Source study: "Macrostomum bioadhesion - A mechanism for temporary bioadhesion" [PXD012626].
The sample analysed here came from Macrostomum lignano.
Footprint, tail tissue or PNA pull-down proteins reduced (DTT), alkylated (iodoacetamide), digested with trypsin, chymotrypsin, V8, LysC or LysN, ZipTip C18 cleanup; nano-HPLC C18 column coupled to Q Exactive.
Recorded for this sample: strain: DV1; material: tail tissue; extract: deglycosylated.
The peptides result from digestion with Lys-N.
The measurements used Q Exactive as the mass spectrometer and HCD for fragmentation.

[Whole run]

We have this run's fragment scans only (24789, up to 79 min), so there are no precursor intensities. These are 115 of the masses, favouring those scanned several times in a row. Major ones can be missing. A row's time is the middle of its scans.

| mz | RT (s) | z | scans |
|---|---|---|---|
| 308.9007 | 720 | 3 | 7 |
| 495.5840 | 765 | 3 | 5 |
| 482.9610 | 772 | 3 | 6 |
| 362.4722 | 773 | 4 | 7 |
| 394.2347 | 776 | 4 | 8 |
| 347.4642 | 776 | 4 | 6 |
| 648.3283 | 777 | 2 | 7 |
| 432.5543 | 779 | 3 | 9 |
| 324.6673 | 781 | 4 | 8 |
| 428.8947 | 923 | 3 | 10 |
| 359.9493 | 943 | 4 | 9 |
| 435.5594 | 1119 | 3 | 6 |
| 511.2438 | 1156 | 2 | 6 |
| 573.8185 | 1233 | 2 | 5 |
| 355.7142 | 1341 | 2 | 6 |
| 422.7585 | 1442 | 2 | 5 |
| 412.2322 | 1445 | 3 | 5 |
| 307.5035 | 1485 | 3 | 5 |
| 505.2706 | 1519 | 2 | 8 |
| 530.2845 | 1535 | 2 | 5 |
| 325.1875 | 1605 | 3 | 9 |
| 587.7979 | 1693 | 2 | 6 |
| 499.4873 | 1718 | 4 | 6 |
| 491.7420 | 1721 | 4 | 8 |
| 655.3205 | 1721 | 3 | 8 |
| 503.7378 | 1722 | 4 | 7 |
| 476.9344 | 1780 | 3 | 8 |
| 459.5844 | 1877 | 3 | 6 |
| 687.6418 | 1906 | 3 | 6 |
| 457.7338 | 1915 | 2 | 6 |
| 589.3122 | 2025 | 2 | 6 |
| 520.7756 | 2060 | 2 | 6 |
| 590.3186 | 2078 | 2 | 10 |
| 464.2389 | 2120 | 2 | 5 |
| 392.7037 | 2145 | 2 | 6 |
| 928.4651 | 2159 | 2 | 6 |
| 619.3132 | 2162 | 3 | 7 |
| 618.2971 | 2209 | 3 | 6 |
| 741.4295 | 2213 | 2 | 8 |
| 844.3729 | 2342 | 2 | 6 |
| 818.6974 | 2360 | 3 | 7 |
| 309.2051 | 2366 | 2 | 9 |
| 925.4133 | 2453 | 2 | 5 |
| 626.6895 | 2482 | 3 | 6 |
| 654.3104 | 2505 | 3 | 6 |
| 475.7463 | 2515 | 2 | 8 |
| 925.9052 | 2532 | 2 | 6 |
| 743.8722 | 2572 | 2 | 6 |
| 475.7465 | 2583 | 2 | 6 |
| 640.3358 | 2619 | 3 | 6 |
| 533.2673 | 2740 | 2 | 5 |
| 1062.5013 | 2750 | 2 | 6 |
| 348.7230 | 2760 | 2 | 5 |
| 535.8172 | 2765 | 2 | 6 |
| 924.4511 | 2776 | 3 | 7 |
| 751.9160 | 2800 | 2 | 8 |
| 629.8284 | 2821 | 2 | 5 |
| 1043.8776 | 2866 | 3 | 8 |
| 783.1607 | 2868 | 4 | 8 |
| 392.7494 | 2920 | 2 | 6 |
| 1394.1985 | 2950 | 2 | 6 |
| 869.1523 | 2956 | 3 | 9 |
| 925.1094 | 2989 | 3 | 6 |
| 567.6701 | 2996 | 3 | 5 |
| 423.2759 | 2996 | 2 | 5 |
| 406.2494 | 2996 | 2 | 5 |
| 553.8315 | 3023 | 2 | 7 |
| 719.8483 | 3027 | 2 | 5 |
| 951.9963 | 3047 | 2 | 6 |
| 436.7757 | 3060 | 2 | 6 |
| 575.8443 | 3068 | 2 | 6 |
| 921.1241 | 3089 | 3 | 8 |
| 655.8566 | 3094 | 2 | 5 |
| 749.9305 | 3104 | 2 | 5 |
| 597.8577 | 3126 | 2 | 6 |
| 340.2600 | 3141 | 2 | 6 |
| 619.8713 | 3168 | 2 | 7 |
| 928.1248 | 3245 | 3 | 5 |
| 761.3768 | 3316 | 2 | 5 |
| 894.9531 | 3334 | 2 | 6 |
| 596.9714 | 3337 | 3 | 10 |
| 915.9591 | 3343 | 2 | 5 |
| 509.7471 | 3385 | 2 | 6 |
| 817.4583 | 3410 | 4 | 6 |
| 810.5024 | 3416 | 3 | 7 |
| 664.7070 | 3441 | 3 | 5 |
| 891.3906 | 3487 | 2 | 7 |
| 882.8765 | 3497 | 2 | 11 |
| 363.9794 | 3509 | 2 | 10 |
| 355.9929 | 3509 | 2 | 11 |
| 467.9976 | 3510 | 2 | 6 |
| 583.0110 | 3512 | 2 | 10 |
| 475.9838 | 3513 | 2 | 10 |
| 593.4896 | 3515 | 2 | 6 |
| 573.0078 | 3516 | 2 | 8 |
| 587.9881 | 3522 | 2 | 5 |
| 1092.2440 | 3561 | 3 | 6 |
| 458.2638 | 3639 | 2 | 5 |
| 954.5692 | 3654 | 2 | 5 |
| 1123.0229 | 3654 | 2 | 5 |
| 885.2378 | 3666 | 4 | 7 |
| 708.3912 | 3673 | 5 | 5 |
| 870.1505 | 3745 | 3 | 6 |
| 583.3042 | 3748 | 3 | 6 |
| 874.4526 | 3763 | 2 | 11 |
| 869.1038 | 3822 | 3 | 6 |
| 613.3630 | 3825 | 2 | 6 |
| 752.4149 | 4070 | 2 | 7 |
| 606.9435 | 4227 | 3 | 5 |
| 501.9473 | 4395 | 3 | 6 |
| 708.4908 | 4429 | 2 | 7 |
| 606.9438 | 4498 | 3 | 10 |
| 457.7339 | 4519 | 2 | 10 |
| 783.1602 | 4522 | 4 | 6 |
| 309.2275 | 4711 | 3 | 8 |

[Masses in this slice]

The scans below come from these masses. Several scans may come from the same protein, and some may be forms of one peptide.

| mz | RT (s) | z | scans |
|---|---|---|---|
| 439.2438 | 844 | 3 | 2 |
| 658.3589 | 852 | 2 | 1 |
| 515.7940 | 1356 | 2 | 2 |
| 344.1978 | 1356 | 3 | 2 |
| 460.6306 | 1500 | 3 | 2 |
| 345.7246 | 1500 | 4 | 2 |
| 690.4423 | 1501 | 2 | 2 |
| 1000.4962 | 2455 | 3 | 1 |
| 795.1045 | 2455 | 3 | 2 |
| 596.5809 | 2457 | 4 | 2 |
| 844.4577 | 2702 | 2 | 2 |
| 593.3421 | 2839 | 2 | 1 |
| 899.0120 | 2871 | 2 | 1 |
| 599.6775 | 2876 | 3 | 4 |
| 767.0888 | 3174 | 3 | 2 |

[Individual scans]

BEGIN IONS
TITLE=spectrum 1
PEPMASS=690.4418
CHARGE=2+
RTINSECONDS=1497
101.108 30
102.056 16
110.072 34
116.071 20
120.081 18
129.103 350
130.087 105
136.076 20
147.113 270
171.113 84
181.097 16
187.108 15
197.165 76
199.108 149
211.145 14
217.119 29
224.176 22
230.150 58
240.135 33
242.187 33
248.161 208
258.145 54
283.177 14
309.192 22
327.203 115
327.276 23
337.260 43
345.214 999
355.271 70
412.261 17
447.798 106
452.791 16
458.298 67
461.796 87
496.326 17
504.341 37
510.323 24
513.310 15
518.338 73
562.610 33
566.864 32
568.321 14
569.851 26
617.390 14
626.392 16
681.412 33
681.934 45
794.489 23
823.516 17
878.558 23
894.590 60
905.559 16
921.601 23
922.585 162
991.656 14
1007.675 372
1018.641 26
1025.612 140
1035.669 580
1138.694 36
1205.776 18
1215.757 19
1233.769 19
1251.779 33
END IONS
Proposed peptides: {"KLIPRNTVIPTK": "very high"}
What each peak is:
y3	345.214
b9	1035.669
a9	1007.675
y1-H2O	129.103
y1	147.113
y2	248.161
b8	922.585
int PT	199.108
y9	1025.612
y3-H2O	327.203
y1-NH3	130.087
b8 2+	461.796
int PT-CO	171.113
b9 2+	518.338
b3	355.271
y4	458.298
a8	894.590
y2-H2O	230.150
precursor-NH3 2+	681.934
b3-H2O	337.260
y10	1138.694
y11	1251.779
b2	242.187
b10 2+	566.864
a1	101.108
b9-NH3	1018.641
y10 2+	569.851
a3	327.276
b2-H2O	224.176
b11-H2O	1215.757
b11	1233.769
a11	1205.776
b7 2+	412.261
b7	823.516
b8-NH3	905.559
int PT-H2O	181.097
b8-H2O 2+	452.791
y11 2+	626.392
y9 2+	513.310
b11 2+	617.390
int IP	211.145
int PRNTV	568.321

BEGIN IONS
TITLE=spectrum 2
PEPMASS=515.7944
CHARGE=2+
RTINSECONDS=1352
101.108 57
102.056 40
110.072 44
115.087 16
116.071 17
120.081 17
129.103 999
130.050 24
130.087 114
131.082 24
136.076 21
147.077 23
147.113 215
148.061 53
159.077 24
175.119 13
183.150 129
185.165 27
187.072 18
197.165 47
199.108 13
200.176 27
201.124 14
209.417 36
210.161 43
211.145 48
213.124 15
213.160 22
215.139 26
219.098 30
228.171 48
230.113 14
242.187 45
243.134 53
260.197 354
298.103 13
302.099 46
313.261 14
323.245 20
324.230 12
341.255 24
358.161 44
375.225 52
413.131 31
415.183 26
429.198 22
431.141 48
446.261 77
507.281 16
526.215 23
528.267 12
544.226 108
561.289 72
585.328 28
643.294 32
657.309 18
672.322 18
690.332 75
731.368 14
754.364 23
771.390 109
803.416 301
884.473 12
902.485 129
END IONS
Proposed peptides: {"KVLEDADLK": "very high"}
What each peak is:
y1-H2O	129.103
y2	260.197
y7	803.416
y1	147.113
y8	902.485
y1-NH3	130.087
b7	771.390
y4	446.261
y6	690.332
y5	561.289
a1	101.108
int LE	243.134
y3	375.225
b2-NH3	211.145
int EDAD	431.141
b2	228.171
int DAD	302.099
y2-H2O	242.187
int LED	358.161
b2-H2O	210.161
immonium E	102.056
b5	585.328
int VL-CO	185.165
a2	200.176
int LE-CO	215.139
int DADL	415.183
b3	341.255
int DA-CO	159.077
b7-NH3	754.364
int LEDA	429.198
int VL	213.160
b3-H2O	323.245
y6-H2O	672.322
int DA	187.072
precursor-NH3 2+	507.281
a3	313.261
b3-NH3	324.230
b8	884.473

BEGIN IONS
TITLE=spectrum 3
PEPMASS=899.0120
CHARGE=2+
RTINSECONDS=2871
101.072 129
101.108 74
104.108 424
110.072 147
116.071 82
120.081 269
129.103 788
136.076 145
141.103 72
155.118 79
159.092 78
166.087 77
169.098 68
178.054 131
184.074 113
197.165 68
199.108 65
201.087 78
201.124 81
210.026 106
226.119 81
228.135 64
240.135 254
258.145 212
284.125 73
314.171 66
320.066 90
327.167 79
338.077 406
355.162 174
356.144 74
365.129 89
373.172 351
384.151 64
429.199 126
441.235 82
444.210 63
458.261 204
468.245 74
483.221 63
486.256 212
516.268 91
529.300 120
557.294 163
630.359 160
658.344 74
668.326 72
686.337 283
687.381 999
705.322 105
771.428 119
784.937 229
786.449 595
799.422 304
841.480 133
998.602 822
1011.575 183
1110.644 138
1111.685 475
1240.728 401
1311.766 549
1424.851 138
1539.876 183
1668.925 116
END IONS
Proposed peptides: {"KEDIAEIVLVGGSTRIP": "very high"}
What each peak is:
y7	687.381
y10	998.602
y8	786.449
y13	1311.766
y11	1111.685
y12	1240.728
b3	373.172
b7	799.422
b6	686.337
b2-H2O	240.135
b15 2+	784.937
b4	486.256
b2	258.145
a4	458.261
b9	1011.575
y15	1539.876
b3-H2O	355.162
b5	557.294
y6	630.359
b10	1110.644
y14	1424.851
b16 2+	841.480
int EDIA	429.199
a5	529.300
a7	771.428
y16	1668.925
y1	116.071
b8-NH3 2+	441.235
int AE	201.087
a6	658.344
b4-H2O	468.245
b3-NH3	356.144
a1	101.108
b6-H2O	668.326
int IAE	314.171

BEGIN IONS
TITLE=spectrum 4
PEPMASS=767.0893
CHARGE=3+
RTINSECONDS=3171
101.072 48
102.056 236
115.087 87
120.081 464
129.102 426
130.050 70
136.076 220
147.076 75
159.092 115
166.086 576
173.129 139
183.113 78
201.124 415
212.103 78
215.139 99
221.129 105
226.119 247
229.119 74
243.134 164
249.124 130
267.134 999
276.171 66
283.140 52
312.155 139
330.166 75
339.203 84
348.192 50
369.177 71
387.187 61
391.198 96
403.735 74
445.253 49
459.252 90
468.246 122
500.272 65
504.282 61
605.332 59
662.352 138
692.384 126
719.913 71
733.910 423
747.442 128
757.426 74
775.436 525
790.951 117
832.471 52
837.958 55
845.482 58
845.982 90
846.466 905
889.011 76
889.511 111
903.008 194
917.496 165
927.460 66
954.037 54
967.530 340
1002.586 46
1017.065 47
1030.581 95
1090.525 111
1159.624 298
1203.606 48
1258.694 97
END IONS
Proposed peptides: {"KFDLTGIPNAPRGVPQIEVTF": "very high"}
What each peak is:
y2	267.134
b16 2+	846.466
y1	166.086
b7	775.436
immonium F	120.081
b14 2+	733.910
int VT	201.124
b18 2+	967.530
int PQ	226.119
immonium E	102.056
b17 2+	903.008
int IE	243.134
int VT-CO	173.129
int DLT-H2O	312.155
b6	662.352
y2-H2O	249.124
a7	747.442
int PQIE	468.246
int LT	215.139
b3	391.198
int PQI	339.203
int PN	212.103
int VT-H2O	183.113
int DLT	330.166
b7-H2O	757.426
int DL	229.119
b2	276.171
int DLTG	387.187
b4	504.282
b5	605.332
b16-NH3 2+	837.958
int PNA	283.140
y3-H2O	348.192
immonium Q	101.072
b19 2+	1017.065

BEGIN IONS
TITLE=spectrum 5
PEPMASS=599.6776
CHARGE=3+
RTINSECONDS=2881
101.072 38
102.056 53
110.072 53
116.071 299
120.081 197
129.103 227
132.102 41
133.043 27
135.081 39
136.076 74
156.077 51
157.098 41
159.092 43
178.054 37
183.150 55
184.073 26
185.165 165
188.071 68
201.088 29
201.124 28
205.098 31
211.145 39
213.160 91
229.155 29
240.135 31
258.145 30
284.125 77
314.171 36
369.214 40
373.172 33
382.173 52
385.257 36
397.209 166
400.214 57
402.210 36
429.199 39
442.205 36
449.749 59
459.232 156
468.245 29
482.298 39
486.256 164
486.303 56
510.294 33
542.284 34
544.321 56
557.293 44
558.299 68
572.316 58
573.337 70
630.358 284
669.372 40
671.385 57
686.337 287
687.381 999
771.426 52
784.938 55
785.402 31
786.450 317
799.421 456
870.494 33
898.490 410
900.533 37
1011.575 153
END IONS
The same neutral mass as scan 3, in a different charge state and at about the same time. The peaks in common include that scan's b6, b7, b9, b15 2+, y1, y6, y7 and y8.
Proposed peptides: {"KEDIAEIVLVGGSTRIP": "very high"}
What each peak is:
y7	687.381
b7	799.421
b8	898.490
y8	786.450
y1	116.071
b6	686.337
y6	630.358
int VG-CO	129.103
int IV-CO	185.165
b4	486.256
b9	1011.575
int IV	213.160
y5	573.337
b8 2+	449.749
b7 2+	400.214
y4	486.303
b15 2+	784.938
immonium E	102.056
a7	771.426
b5	557.293
int VG	157.098
y7-H2O	669.372
y2-H2O	211.145
int EDIA	429.199
y3	385.257
int GSTR	402.210
int IAE	314.171
a8	870.494
b3	373.172
b2-H2O	240.135
b2	258.145
int AE	201.088
y2	229.155
b4-H2O	468.245

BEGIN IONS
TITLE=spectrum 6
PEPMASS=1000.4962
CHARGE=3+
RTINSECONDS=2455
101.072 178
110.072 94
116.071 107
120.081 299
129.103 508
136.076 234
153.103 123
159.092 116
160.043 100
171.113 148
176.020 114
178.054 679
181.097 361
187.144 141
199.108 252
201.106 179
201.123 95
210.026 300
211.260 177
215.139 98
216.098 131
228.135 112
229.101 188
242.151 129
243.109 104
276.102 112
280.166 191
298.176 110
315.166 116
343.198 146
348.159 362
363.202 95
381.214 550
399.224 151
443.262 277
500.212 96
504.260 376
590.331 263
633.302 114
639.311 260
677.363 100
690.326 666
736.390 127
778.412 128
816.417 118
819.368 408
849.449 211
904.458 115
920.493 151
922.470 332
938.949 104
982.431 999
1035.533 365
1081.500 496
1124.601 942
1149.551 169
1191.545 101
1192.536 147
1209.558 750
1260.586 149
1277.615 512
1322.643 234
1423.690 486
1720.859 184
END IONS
Proposed peptides: {"KSQVFSTAADNQPTVTIQVYEGERPMT selected as M+2": "very high"}
What each peak is:
y8	982.431
y10	1209.558
y6	690.326
b12	1277.615
y9	1081.500
y12	1423.690
y7	819.368
y4	504.260
y3	348.159
immonium F	120.081
b4	443.262
b5	590.331
b12 2+	639.311
b2-NH3	199.108
immonium Y	136.076
y11	1322.643
b8	849.449
int PTV-H2O	280.166
int PM	229.101
y15	1720.859
int PM-CO	201.106
immonium Q	101.072
b11	1149.551
int PTVT	399.224
b9	920.493
b12-NH3	1260.586
y10-NH3	1192.536
int TIQ	343.198
int TI-CO	187.144
int SQ	216.098
int IQ	242.151
b7	778.412
int SQV	315.166
y5	633.302
int QV	228.135
int PTV	298.176
int NQ	243.109
y10-H2O	1191.545
b6	677.363
int TI	215.139
int TV	201.123

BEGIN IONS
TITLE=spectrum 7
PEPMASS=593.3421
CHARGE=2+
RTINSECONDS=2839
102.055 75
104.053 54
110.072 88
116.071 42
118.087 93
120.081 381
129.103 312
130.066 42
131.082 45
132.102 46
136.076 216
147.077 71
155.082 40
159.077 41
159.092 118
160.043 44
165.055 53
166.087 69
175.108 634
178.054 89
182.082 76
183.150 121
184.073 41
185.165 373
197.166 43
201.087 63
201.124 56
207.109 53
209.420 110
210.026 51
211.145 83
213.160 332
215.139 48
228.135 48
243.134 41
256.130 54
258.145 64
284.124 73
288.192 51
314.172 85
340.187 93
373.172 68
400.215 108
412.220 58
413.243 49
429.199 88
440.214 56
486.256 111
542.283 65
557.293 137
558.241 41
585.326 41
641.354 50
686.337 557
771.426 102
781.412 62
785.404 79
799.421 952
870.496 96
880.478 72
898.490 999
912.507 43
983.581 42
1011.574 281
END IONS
Compared with scan 3, this peptide measures about 611.34 Da lighter. Recurring here: that scan's b2, b3, b4, b5, b6, b7 and b9. Shifted by that mass: scan 3's y8 to 175.108 (y2 here).
Proposed peptides: {"KEDIAEIVLVG": "very high"}
What each peak is:
b8	898.490
b7	799.421
y2	175.108
b6	686.337
int IV-CO	185.165
int IV	213.160
b9	1011.574
b5	557.293
b4	486.256
b7 2+	400.215
a7	771.426
a8	870.496
int EDIA	429.199
int IAE	314.172
immonium E	102.055
b8-H2O	880.478
b3	373.172
b2	258.145
int AE	201.087
b7-H2O	781.412
y3	288.192
int AEIV	413.243
int EI-CO	215.139
a9	983.581
int EI	243.134

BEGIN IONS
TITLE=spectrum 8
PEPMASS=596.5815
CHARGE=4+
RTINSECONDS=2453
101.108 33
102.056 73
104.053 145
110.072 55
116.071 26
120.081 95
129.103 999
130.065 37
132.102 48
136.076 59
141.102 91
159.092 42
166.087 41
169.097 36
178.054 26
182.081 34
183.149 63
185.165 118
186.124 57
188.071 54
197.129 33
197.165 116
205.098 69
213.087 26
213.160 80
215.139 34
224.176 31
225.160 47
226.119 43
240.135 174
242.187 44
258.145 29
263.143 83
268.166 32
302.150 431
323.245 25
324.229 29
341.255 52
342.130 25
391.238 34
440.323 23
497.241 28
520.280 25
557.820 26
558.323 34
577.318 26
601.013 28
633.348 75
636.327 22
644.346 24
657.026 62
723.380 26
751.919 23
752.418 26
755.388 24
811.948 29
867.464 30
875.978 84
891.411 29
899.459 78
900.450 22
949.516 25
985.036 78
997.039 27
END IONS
Proposed peptides: {"KIVINKDQNRLSPDEIEKMI": "high"}
What each peak is:
immonium M	104.053
b15 2+	875.978
y2	263.143
y15-H2O 2+	899.459
immonium E	102.056
b3	341.255
y1	132.102
b2-NH3	225.160
b2	242.187
y3	391.238
a1	101.108
b2-H2O	224.176
b15-NH3 2+	867.464
b3-NH3	324.229
b17 2+	997.039
y4	520.280
b3-H2O	323.245

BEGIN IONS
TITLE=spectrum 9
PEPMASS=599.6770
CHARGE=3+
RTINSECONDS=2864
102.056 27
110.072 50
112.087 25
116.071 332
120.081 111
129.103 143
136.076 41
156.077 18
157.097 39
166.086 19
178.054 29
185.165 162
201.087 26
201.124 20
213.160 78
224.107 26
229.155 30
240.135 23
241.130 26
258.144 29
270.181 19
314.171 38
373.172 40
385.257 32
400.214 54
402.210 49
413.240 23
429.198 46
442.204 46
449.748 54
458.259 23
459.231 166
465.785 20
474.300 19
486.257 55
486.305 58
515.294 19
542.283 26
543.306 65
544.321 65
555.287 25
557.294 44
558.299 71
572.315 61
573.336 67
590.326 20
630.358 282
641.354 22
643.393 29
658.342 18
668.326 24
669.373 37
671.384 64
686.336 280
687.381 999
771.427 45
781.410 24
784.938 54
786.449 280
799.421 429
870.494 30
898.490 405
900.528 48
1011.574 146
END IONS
Same neutral mass as scan 3, in a different charge state and at about the same time. The peaks in common include that scan's b6, b7, b9, b15 2+, y1, y6, y7 and y8.
Proposed peptides: {"KEDIAEIVLVGGSTRIP": "very high"}
What each peak is:
y7	687.381
b7	799.421
b8	898.490
y1	116.071
y6	630.358
b6	686.336
y8	786.449
int IV-CO	185.165
b9	1011.574
int VG-CO	129.103
int IV	213.160
y5	573.336
y4	486.305
b4	486.257
b8 2+	449.748
b7 2+	400.214
b15 2+	784.938
int GSTR	402.210
int EDIA	429.198
a7	771.427
b5	557.294
b3	373.172
int VG	157.097
int IAE	314.171
y7-H2O	669.373
y3	385.257
a8	870.494
y2	229.155
b2	258.144
immonium E	102.056
int AE	201.087
immonium R-NH3	112.087
b7-H2O	781.410
b6-H2O	668.326
int AEIV	413.240
b2-H2O	240.135
a4	458.259
int LVG	270.181
a6	658.342

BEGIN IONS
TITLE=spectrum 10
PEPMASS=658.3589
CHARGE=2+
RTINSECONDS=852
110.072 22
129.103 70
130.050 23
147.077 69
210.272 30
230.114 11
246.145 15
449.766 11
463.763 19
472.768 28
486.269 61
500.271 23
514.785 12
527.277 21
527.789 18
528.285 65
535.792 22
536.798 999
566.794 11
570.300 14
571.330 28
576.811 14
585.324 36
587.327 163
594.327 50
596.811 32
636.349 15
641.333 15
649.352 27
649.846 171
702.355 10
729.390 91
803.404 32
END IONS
Proposed peptides: {"KDLRTDNRAVQ": "very high"}
What each peak is:
y9 2+	536.798
precursor-NH3 2+	649.846
y5	587.327
b6	729.390
y1	147.077
y9-NH3 2+	528.285
int DLRT	486.269
b10 2+	585.324
y7	803.404
precursor-H2O 2+	649.352
b8 2+	500.271
y1-NH3	130.050
b9 2+	535.792
b9-NH3 2+	527.277
y9-H2O 2+	527.789
y2	246.145
b10-NH3 2+	576.811
y5-NH3	570.300
y6	702.355

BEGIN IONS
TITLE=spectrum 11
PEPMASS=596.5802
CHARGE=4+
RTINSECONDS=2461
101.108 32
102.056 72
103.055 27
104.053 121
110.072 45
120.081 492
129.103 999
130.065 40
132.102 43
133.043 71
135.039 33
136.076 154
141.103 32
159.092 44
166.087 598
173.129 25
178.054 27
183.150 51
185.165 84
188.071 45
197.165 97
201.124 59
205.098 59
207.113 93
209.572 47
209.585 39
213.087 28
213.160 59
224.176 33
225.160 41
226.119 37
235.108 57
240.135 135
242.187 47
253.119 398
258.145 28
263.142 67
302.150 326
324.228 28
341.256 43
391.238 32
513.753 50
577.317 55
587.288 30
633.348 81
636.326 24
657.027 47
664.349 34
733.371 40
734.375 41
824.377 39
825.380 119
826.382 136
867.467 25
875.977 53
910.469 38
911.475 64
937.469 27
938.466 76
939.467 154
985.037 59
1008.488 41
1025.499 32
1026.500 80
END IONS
Same precursor as scan 8 and at about the same time. Recurring here: scan 8's b2, b3, b15 2+, y1, y2 and y3.
Proposed peptides: {"KIVINKDQNRLSPDEIEKMI": "high"}
What each peak is:
immonium M	104.053
immonium E	102.056
y2	263.142
b15 2+	875.977
b2	242.187
b3	341.256
y1	132.102
b2-NH3	225.160
b2-H2O	224.176
a1	101.108
y3	391.238
b3-NH3	324.228
b15-NH3 2+	867.467

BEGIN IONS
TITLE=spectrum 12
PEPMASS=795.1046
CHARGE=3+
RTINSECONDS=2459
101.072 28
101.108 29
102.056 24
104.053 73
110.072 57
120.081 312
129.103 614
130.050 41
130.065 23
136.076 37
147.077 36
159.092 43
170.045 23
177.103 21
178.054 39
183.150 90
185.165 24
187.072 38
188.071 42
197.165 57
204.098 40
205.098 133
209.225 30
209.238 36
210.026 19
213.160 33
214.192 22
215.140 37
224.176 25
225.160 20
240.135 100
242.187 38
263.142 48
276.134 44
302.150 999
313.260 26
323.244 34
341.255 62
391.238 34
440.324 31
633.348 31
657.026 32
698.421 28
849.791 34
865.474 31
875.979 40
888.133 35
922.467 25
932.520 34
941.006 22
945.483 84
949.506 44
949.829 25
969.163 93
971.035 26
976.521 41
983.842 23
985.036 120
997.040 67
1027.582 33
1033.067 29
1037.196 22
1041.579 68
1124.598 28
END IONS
Same neutral mass as scan 11, at another charge and at about the same time. Recurring here: scan 11's b2, b3, b15 2+, y2 and y3.
Proposed peptides: {"KIVINKDQNRLSPDEIEKMI": "high"}
What each peak is:
immonium M	104.053
b17 2+	997.040
b3	341.255
y2	263.142
b15 2+	875.979
b2	242.187
b3-H2O	323.244
y3	391.238
b16 2+	932.520
a1	101.108
immonium Q	101.072
a3	313.260
b2-H2O	224.176
immonium E	102.056
a2	214.192
b2-NH3	225.160

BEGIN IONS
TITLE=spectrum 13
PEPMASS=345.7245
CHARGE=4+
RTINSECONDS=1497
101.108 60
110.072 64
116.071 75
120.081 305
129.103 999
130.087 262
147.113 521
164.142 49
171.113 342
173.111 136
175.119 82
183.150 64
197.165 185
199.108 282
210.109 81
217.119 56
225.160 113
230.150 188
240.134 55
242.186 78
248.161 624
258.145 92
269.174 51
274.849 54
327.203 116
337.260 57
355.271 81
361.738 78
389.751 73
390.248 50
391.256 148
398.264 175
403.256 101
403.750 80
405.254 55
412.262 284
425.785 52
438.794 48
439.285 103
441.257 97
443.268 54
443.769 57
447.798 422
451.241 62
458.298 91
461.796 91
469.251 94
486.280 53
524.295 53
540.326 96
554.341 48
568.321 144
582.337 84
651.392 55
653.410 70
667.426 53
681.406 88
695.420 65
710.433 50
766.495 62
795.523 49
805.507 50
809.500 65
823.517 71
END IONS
The same neutral mass as scan 1, at another charge and at about the same time. Shared peaks include scan 1's b2, b3, b7, b7 2+, b8 2+, y1, y2 and y4.
Proposed peptides: {"KLIPRNTVIPTK": "very high"}
What each peak is:
y1-H2O	129.103
y2	248.161
y1	147.113
b7 2+	412.262
y1-NH3	130.087
y2-H2O	230.150
int PRNTV	568.321
y3 2+	173.111
y3-H2O	327.203
b2-NH3	225.160
b7-H2O 2+	403.256
int PRNT	469.251
b8 2+	461.796
y4	458.298
int PRNTVI	681.406
b3	355.271
b7-NH3 2+	403.750
b2	242.186
b6 2+	361.738
y2-NH3 2+	116.071
b7	823.517
a1	101.108
b3-H2O	337.260
b7-H2O	805.507
a7	795.523

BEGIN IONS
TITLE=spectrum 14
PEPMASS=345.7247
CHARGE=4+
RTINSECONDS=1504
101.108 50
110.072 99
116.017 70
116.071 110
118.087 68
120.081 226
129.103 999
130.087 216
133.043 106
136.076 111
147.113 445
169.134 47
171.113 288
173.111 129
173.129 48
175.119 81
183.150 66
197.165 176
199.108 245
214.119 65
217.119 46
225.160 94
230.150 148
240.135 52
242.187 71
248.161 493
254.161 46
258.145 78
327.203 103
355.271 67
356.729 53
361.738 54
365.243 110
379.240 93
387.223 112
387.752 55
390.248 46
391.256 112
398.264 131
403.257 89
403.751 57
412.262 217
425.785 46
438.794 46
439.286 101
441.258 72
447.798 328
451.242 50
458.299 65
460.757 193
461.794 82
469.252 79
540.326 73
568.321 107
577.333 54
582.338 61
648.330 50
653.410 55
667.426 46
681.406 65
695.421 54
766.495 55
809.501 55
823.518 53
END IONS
The same neutral mass as scan 1, at another charge and at about the same time. Recurring here: that scan's b2, b3, b7, b7 2+, b8 2+, y1, y2 and y4.
Proposed peptides: {"KLIPRNTVIPTK": "very high"}
What each peak is:
y1-H2O	129.103
y2	248.161
y1	147.113
b7 2+	412.262
y1-NH3	130.087
y2-H2O	230.150
y3 2+	173.111
y2-NH3 2+	116.071
int PRNTV	568.321
y3-H2O	327.203
b2-NH3	225.160
b7-H2O 2+	403.257
b8 2+	461.794
int PRNT	469.252
b2	242.187
b3	355.271
int PRNTVI	681.406
y4	458.299
b7-NH3 2+	403.751
b6 2+	361.738
b7	823.518
a1	101.108
b3-H2O 2+	169.134

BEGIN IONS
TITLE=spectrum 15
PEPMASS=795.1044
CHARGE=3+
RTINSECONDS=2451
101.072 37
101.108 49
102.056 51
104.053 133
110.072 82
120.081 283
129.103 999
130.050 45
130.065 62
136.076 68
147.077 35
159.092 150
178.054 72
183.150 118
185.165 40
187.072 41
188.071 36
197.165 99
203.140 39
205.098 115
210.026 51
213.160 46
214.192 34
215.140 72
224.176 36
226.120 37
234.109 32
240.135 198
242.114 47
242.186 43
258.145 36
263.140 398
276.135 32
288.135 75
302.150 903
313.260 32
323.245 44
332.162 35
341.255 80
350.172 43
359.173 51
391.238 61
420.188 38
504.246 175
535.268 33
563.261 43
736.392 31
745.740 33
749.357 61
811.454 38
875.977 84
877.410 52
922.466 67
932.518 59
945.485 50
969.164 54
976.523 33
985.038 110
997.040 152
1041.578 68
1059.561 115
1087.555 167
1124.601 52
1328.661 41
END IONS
Same neutral mass as scan 11, at another charge and at about the same time. Shared peaks include that scan's b2, b3, b15 2+, y2 and y3.
Proposed peptides: {"KIVINKDQNRLSPDEIEKMI": "high"}
What each peak is:
y2	263.140
b17 2+	997.040
immonium M	104.053
b15 2+	875.977
b3	341.255
y3	391.238
b16 2+	932.518
immonium E	102.056
a1	101.108
b3-H2O	323.245
b2	242.186
b14 2+	811.454
immonium Q	101.072
b2-H2O	224.176
a2	214.192
a3	313.260

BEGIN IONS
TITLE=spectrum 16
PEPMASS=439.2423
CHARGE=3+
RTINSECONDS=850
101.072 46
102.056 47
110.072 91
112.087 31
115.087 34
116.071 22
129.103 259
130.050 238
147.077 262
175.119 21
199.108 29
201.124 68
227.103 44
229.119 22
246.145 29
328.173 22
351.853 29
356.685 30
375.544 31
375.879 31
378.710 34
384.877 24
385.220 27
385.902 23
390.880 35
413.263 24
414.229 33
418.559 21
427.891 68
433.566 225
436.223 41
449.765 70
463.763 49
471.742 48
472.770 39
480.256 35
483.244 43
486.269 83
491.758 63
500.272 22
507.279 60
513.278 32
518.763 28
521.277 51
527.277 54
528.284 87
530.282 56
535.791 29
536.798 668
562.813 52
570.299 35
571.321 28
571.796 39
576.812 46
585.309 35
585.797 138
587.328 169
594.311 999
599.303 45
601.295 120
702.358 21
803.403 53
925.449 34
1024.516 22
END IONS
The same neutral mass as scan 10, at another charge and at about the same time. Recurring here: that scan's b8 2+, b9 2+, y1, y2, y5, y6, y7 and y9 2+.
Proposed peptides: {"KDLRTDNRAVQ": "very high"}
What each peak is:
y10 2+	594.311
y9 2+	536.798
y1	147.077
y1-NH3	130.050
precursor-NH3 3+	433.566
y5	587.328
y10-NH3 2+	585.797
y9-NH3 2+	528.284
int DLRT	486.269
b8-NH3 2+	491.758
b9-NH3 2+	527.277
y7	803.403
y8-NH3 2+	471.742
b10-NH3 2+	576.812
immonium Q	101.072
b2-NH3	227.103
y5-NH3	570.299
y8 2+	480.256
y10-H2O 2+	585.309
immonium R-NH3	112.087
b6-NH3 2+	356.685
b9 2+	535.791
y2	246.145
int DLR	385.220
y2-NH3	229.119
b8 2+	500.272
y6	702.358

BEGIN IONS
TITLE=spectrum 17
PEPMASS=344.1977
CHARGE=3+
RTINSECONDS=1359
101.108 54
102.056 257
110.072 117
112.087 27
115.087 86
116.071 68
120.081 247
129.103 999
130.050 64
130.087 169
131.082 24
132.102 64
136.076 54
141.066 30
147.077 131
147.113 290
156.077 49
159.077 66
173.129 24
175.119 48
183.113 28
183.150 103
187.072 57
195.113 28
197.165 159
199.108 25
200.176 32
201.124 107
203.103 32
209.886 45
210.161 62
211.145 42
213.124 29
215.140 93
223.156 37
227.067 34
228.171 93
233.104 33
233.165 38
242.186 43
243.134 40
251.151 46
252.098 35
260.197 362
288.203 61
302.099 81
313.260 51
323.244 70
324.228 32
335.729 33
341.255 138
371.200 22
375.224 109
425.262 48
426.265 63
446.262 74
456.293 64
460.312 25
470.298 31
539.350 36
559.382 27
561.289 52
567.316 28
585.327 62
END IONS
The same neutral mass as scan 2, at another charge and at about the same time. The peaks in common include that scan's b2, b3, b5, y1, y2, y3, y4 and y5.
Proposed peptides: {"KVLEDADLK": "very high"}
What each peak is:
y1-H2O	129.103
y2	260.197
y1	147.113
immonium E	102.056
y1-NH3	130.087
b3	341.255
y3	375.224
b2	228.171
int DAD	302.099
y4	446.262
b3-H2O	323.244
b5	585.327
b2-H2O	210.161
a1	101.108
y5	561.289
a3	313.260
y2-H2O	242.186
b2-NH3	211.145
a2	200.176
b3-NH3	324.228
b4	470.298
b5-H2O	567.316

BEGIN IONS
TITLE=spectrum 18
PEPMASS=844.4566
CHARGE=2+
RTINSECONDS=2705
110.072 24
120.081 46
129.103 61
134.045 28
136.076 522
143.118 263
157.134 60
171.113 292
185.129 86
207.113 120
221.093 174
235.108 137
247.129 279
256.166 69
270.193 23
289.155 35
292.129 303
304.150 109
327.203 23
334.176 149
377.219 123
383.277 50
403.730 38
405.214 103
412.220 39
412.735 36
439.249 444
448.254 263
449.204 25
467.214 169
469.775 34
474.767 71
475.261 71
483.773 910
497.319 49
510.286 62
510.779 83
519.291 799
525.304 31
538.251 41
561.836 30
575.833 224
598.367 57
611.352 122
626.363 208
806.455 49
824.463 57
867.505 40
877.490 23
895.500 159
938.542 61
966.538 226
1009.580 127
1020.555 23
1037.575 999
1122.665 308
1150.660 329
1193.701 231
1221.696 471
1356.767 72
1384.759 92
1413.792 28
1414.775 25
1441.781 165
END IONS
Proposed peptides: {"RIINEPTAAAIAYGLD": "very high"}
What each peak is:
b10	1037.575
b9 2+	483.773
b10 2+	519.291
immonium Y	136.076
b12	1221.696
b8-H2O 2+	439.249
b11	1150.660
a11	1122.665
int AYG	292.129
int GL	171.113
y2	247.129
int GL-CO	143.118
b8 2+	448.254
a12	1193.701
b9	966.538
b11 2+	575.833
b5	626.363
int YG	221.093
y4	467.214
b14	1441.781
b8	895.500
int YGL	334.176
int AY	235.108
a10	1009.580
b12 2+	611.352
int AY-CO	207.113
y3	304.150
int IAYG	405.214
b13	1384.759
int AI	185.129
b10-NH3 2+	510.779
a13	1356.767
b9-H2O 2+	474.767
b9-NH3 2+	475.261
int AAI	256.166
b10-H2O 2+	510.286
a9	938.542
int AI-CO	157.134
a5	598.367
b7	824.463
b3	383.277
b4	497.319
b7-H2O	806.455
y5	538.251
a8	867.505
int PTAAA	412.220
int PTAAAI	525.304
a14	1413.792
y1	134.045
y4-H2O	449.204
int AAAI	327.203
b10-NH3	1020.555
b8-H2O	877.490
b2	270.193

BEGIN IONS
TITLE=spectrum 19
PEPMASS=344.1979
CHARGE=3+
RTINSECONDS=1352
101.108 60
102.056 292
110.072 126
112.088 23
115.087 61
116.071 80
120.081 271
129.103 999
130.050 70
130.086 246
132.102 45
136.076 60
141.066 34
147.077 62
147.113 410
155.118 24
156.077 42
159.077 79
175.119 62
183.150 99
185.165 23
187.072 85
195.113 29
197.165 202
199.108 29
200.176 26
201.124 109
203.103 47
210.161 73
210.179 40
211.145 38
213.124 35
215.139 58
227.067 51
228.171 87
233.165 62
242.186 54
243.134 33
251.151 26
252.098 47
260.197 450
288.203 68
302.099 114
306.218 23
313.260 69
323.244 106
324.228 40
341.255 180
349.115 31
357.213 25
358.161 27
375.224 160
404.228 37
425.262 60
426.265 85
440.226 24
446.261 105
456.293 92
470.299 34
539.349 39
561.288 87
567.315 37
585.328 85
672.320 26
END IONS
Same precursor as scan 17 and at about the same time. Recurring here: scan 17's b3, b4, b5, y1, y2, y3, y4 and y5.
Proposed peptides: {"KVLEDADLK": "very high"}
What each peak is:
y1-H2O	129.103
y2	260.197
y1	147.113
immonium E	102.056
y1-NH3	130.086
b3	341.255
y3	375.224
int DAD	302.099
b3-H2O	323.244
y4	446.261
b2	228.171
y5	561.288
b5	585.328
b2-H2O	210.161
a3	313.260
a1	101.108
y2-H2O	242.186
b3-NH3	324.228
b2-NH3	211.145
b5-H2O	567.315
b4	470.299
int LED	358.161
a2	200.176
y6-H2O	672.320
y3-H2O	357.213

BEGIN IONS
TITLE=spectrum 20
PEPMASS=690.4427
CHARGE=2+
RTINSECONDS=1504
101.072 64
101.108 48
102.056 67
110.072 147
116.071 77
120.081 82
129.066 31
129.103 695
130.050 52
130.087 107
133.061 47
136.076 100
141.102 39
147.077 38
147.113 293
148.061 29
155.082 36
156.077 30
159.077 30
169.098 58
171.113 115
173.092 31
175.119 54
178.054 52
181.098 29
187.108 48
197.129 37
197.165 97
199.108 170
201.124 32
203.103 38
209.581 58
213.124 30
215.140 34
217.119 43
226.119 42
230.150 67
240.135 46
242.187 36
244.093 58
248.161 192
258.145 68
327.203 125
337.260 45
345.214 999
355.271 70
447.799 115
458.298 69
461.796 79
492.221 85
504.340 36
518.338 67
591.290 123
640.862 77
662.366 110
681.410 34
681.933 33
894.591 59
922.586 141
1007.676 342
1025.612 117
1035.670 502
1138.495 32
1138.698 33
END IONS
Same neutral mass as scan 14, in a different charge state and at about the same time. The peaks in common include scan 14's b2, b3, b8 2+, y1, y2 and y4.
Proposed peptides: {"KLIPRNTVIPTK": "very high"}
What each peak is:
y3	345.214
y1-H2O	129.103
b9	1035.670
a9	1007.676
y1	147.113
y2	248.161
int PT	199.108
b8	922.586
y3-H2O	327.203
y9	1025.612
int PT-CO	171.113
y1-NH3	130.087
b8 2+	461.796
b3	355.271
y4	458.298
b9 2+	518.338
y2-H2O	230.150
a8	894.591
a1	101.108
b3-H2O	337.260
b2	242.187
int PRNTVI	681.410
y10	1138.698
precursor-NH3 2+	681.933
int TV	201.124
int PT-H2O	181.098

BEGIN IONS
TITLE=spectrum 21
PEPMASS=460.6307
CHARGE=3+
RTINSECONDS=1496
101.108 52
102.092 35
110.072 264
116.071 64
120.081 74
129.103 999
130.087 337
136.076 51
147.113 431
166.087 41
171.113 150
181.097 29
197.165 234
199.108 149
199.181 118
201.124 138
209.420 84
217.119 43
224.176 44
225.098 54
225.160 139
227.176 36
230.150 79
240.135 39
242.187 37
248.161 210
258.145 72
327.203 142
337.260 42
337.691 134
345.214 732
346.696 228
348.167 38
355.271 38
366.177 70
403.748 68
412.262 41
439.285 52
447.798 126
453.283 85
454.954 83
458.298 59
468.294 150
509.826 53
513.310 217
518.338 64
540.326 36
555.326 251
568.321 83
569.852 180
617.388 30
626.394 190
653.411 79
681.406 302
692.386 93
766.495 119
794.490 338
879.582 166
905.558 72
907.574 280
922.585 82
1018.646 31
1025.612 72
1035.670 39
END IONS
Same neutral mass as scan 14, in a different charge state and at about the same time. Shared peaks include scan 14's b2, b3, b7 2+, y1, y2 and y4.
Proposed peptides: {"KLIPRNTVIPTK": "very high"}
What each peak is:
y1-H2O	129.103
y3	345.214
y1	147.113
y1-NH3	130.087
int PRNTVI	681.406
y9 2+	513.310
y2	248.161
y11 2+	626.394
y10 2+	569.852
int PT-CO	171.113
int PT	199.108
y3-H2O	327.203
b2-NH3	225.160
int TV	201.124
int LI-CO	199.181
b8-NH3 2+	453.283
int PRNTV	568.321
precursor-NH3 3+	454.954
b8	922.585
y2-H2O	230.150
y9	1025.612
b8-NH3	905.558
b7-NH3 2+	403.748
y2-NH3 2+	116.071
b9 2+	518.338
y4	458.298
b9-NH3 2+	509.826
a1	101.108
b2-H2O	224.176
b3-H2O	337.260
b7 2+	412.262
b9	1035.670
b3	355.271
b2	242.187
int LI	227.176
b9-NH3	1018.646
b11 2+	617.388
int PT-H2O	181.097

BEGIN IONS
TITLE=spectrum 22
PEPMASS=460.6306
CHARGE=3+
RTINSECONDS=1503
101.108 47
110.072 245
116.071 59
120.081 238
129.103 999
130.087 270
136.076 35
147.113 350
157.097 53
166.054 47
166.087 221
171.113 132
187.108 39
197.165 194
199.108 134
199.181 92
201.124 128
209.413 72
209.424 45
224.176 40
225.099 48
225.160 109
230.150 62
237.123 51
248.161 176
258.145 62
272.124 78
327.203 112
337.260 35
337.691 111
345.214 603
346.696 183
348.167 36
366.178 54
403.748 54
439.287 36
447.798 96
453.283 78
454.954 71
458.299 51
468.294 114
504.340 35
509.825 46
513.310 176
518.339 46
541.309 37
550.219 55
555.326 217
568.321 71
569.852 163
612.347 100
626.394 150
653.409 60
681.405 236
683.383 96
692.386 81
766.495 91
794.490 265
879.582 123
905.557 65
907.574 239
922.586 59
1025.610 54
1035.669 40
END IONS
The same neutral mass as scan 14, in a different charge state and at about the same time. Recurring here: scan 14's y1, y2 and y4.
Proposed peptides: {"KLIPRNTVIPTK": "very high"}
What each peak is:
y1-H2O	129.103
y3	345.214
y1	147.113
y1-NH3	130.087
int PRNTVI	681.405
y9 2+	513.310
y2	248.161
y10 2+	569.852
y11 2+	626.394
y3-H2O	327.203
b2-NH3	225.160
b8-NH3 2+	453.283
int PRNTV	568.321
precursor-NH3 3+	454.954
b8-NH3	905.557
y2-H2O	230.150
b8	922.586
y2-NH3 2+	116.071
b7-NH3 2+	403.748
y9	1025.610
y4	458.299
a1	101.108
b9-NH3 2+	509.825
b9 2+	518.339
b2-H2O	224.176
b9	1035.669
b3-H2O	337.260

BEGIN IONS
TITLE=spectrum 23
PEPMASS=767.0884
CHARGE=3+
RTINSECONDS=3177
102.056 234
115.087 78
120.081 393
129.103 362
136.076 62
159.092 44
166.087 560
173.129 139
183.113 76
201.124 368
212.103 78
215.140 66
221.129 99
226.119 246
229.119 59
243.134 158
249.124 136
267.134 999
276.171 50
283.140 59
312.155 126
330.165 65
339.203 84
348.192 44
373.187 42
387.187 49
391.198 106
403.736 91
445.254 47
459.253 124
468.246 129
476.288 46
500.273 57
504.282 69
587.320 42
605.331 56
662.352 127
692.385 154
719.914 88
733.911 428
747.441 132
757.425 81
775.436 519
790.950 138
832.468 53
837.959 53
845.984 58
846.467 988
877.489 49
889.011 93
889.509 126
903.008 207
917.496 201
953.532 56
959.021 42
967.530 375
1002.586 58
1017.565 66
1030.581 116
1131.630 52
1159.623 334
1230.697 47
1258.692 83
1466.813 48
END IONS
The same precursor as scan 4 and at about the same time. Recurring here: scan 4's b6, b7, b14 2+, b16 2+, b17 2+, b18 2+, y1 and y2.
Proposed peptides: {"KFDLTGIPNAPRGVPQIEVTF": "very high"}
What each peak is:
y2	267.134
b16 2+	846.467
y1	166.087
b7	775.436
b14 2+	733.911
immonium F	120.081
b18 2+	967.530
int VT	201.124
int PQ	226.119
immonium E	102.056
b17 2+	903.008
int IE	243.134
int VT-CO	173.129
y2-H2O	249.124
a7	747.441
int PQIE	468.246
b6	662.352
int DLT-H2O	312.155
b3	391.198
int PQI	339.203
b7-H2O	757.425
int PN	212.103
int VT-H2O	183.113
b4	504.282
int LT	215.140
int DLT	330.165
int DL	229.119
int PNA	283.140
b5	605.331
b16-NH3 2+	837.959
b2	276.171
int DLTG	387.187
b14	1466.813
a4	476.288
y3-H2O	348.192
b18-NH3 2+	959.021
b3-H2O	373.187
b5-H2O	587.320

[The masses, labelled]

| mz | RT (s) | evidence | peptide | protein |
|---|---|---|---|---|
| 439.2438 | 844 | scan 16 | KDLRTDNRAVQ | BiP (A0A1I8H5I1) |
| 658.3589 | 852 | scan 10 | KDLRTDNRAVQ | BiP (A0A1I8H5I1) |
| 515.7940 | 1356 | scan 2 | KVLEDADLK | BiP (A0A1I8H5I1) |
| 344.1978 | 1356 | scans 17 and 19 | KVLEDADLK | BiP (A0A1I8H5I1) |
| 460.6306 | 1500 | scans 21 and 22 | KLIPRNTVIPTK | BiP (A0A1I8H5I1) |
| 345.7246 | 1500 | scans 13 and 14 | KLIPRNTVIPTK | BiP (A0A1I8H5I1) |
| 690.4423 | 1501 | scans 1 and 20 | KLIPRNTVIPTK | BiP (A0A1I8H5I1) |
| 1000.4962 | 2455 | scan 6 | KSQVFSTAADNQPTVTIQVYEGERPMT selected as M+2 | BiP (A0A1I8H5I1) |
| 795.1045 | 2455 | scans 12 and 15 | KIVINKDQNRLSPDEIEKMI | BiP (A0A1I8H5I1) |
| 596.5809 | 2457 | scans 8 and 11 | KIVINKDQNRLSPDEIEKMI | BiP (A0A1I8H5I1) |
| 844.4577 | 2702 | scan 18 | RIINEPTAAAIAYGLD | BiP (A0A1I8H5I1) |
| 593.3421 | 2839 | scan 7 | KEDIAEIVLVG | BiP (A0A1I8H5I1) |
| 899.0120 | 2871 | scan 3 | KEDIAEIVLVGGSTRIP | BiP (A0A1I8H5I1) |
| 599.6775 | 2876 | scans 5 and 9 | KEDIAEIVLVGGSTRIP | BiP (A0A1I8H5I1) |
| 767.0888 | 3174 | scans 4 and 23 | KFDLTGIPNAPRGVPQIEVTF | BiP (A0A1I8H5I1) |

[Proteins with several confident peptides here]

- Scans 1, 2, 3, 4, 5, 6, 7, 8, 9, 10, 11, 12, 13, 14, 15, 16, 17, 18, 19, 20, 21, 22 and 23: 9 peptides of BiP (A0A1I8H5I1). These scans cover residues 216-231, 295-305, 363-388, 454-492, 500-520 and 542-561 of its 679 residues.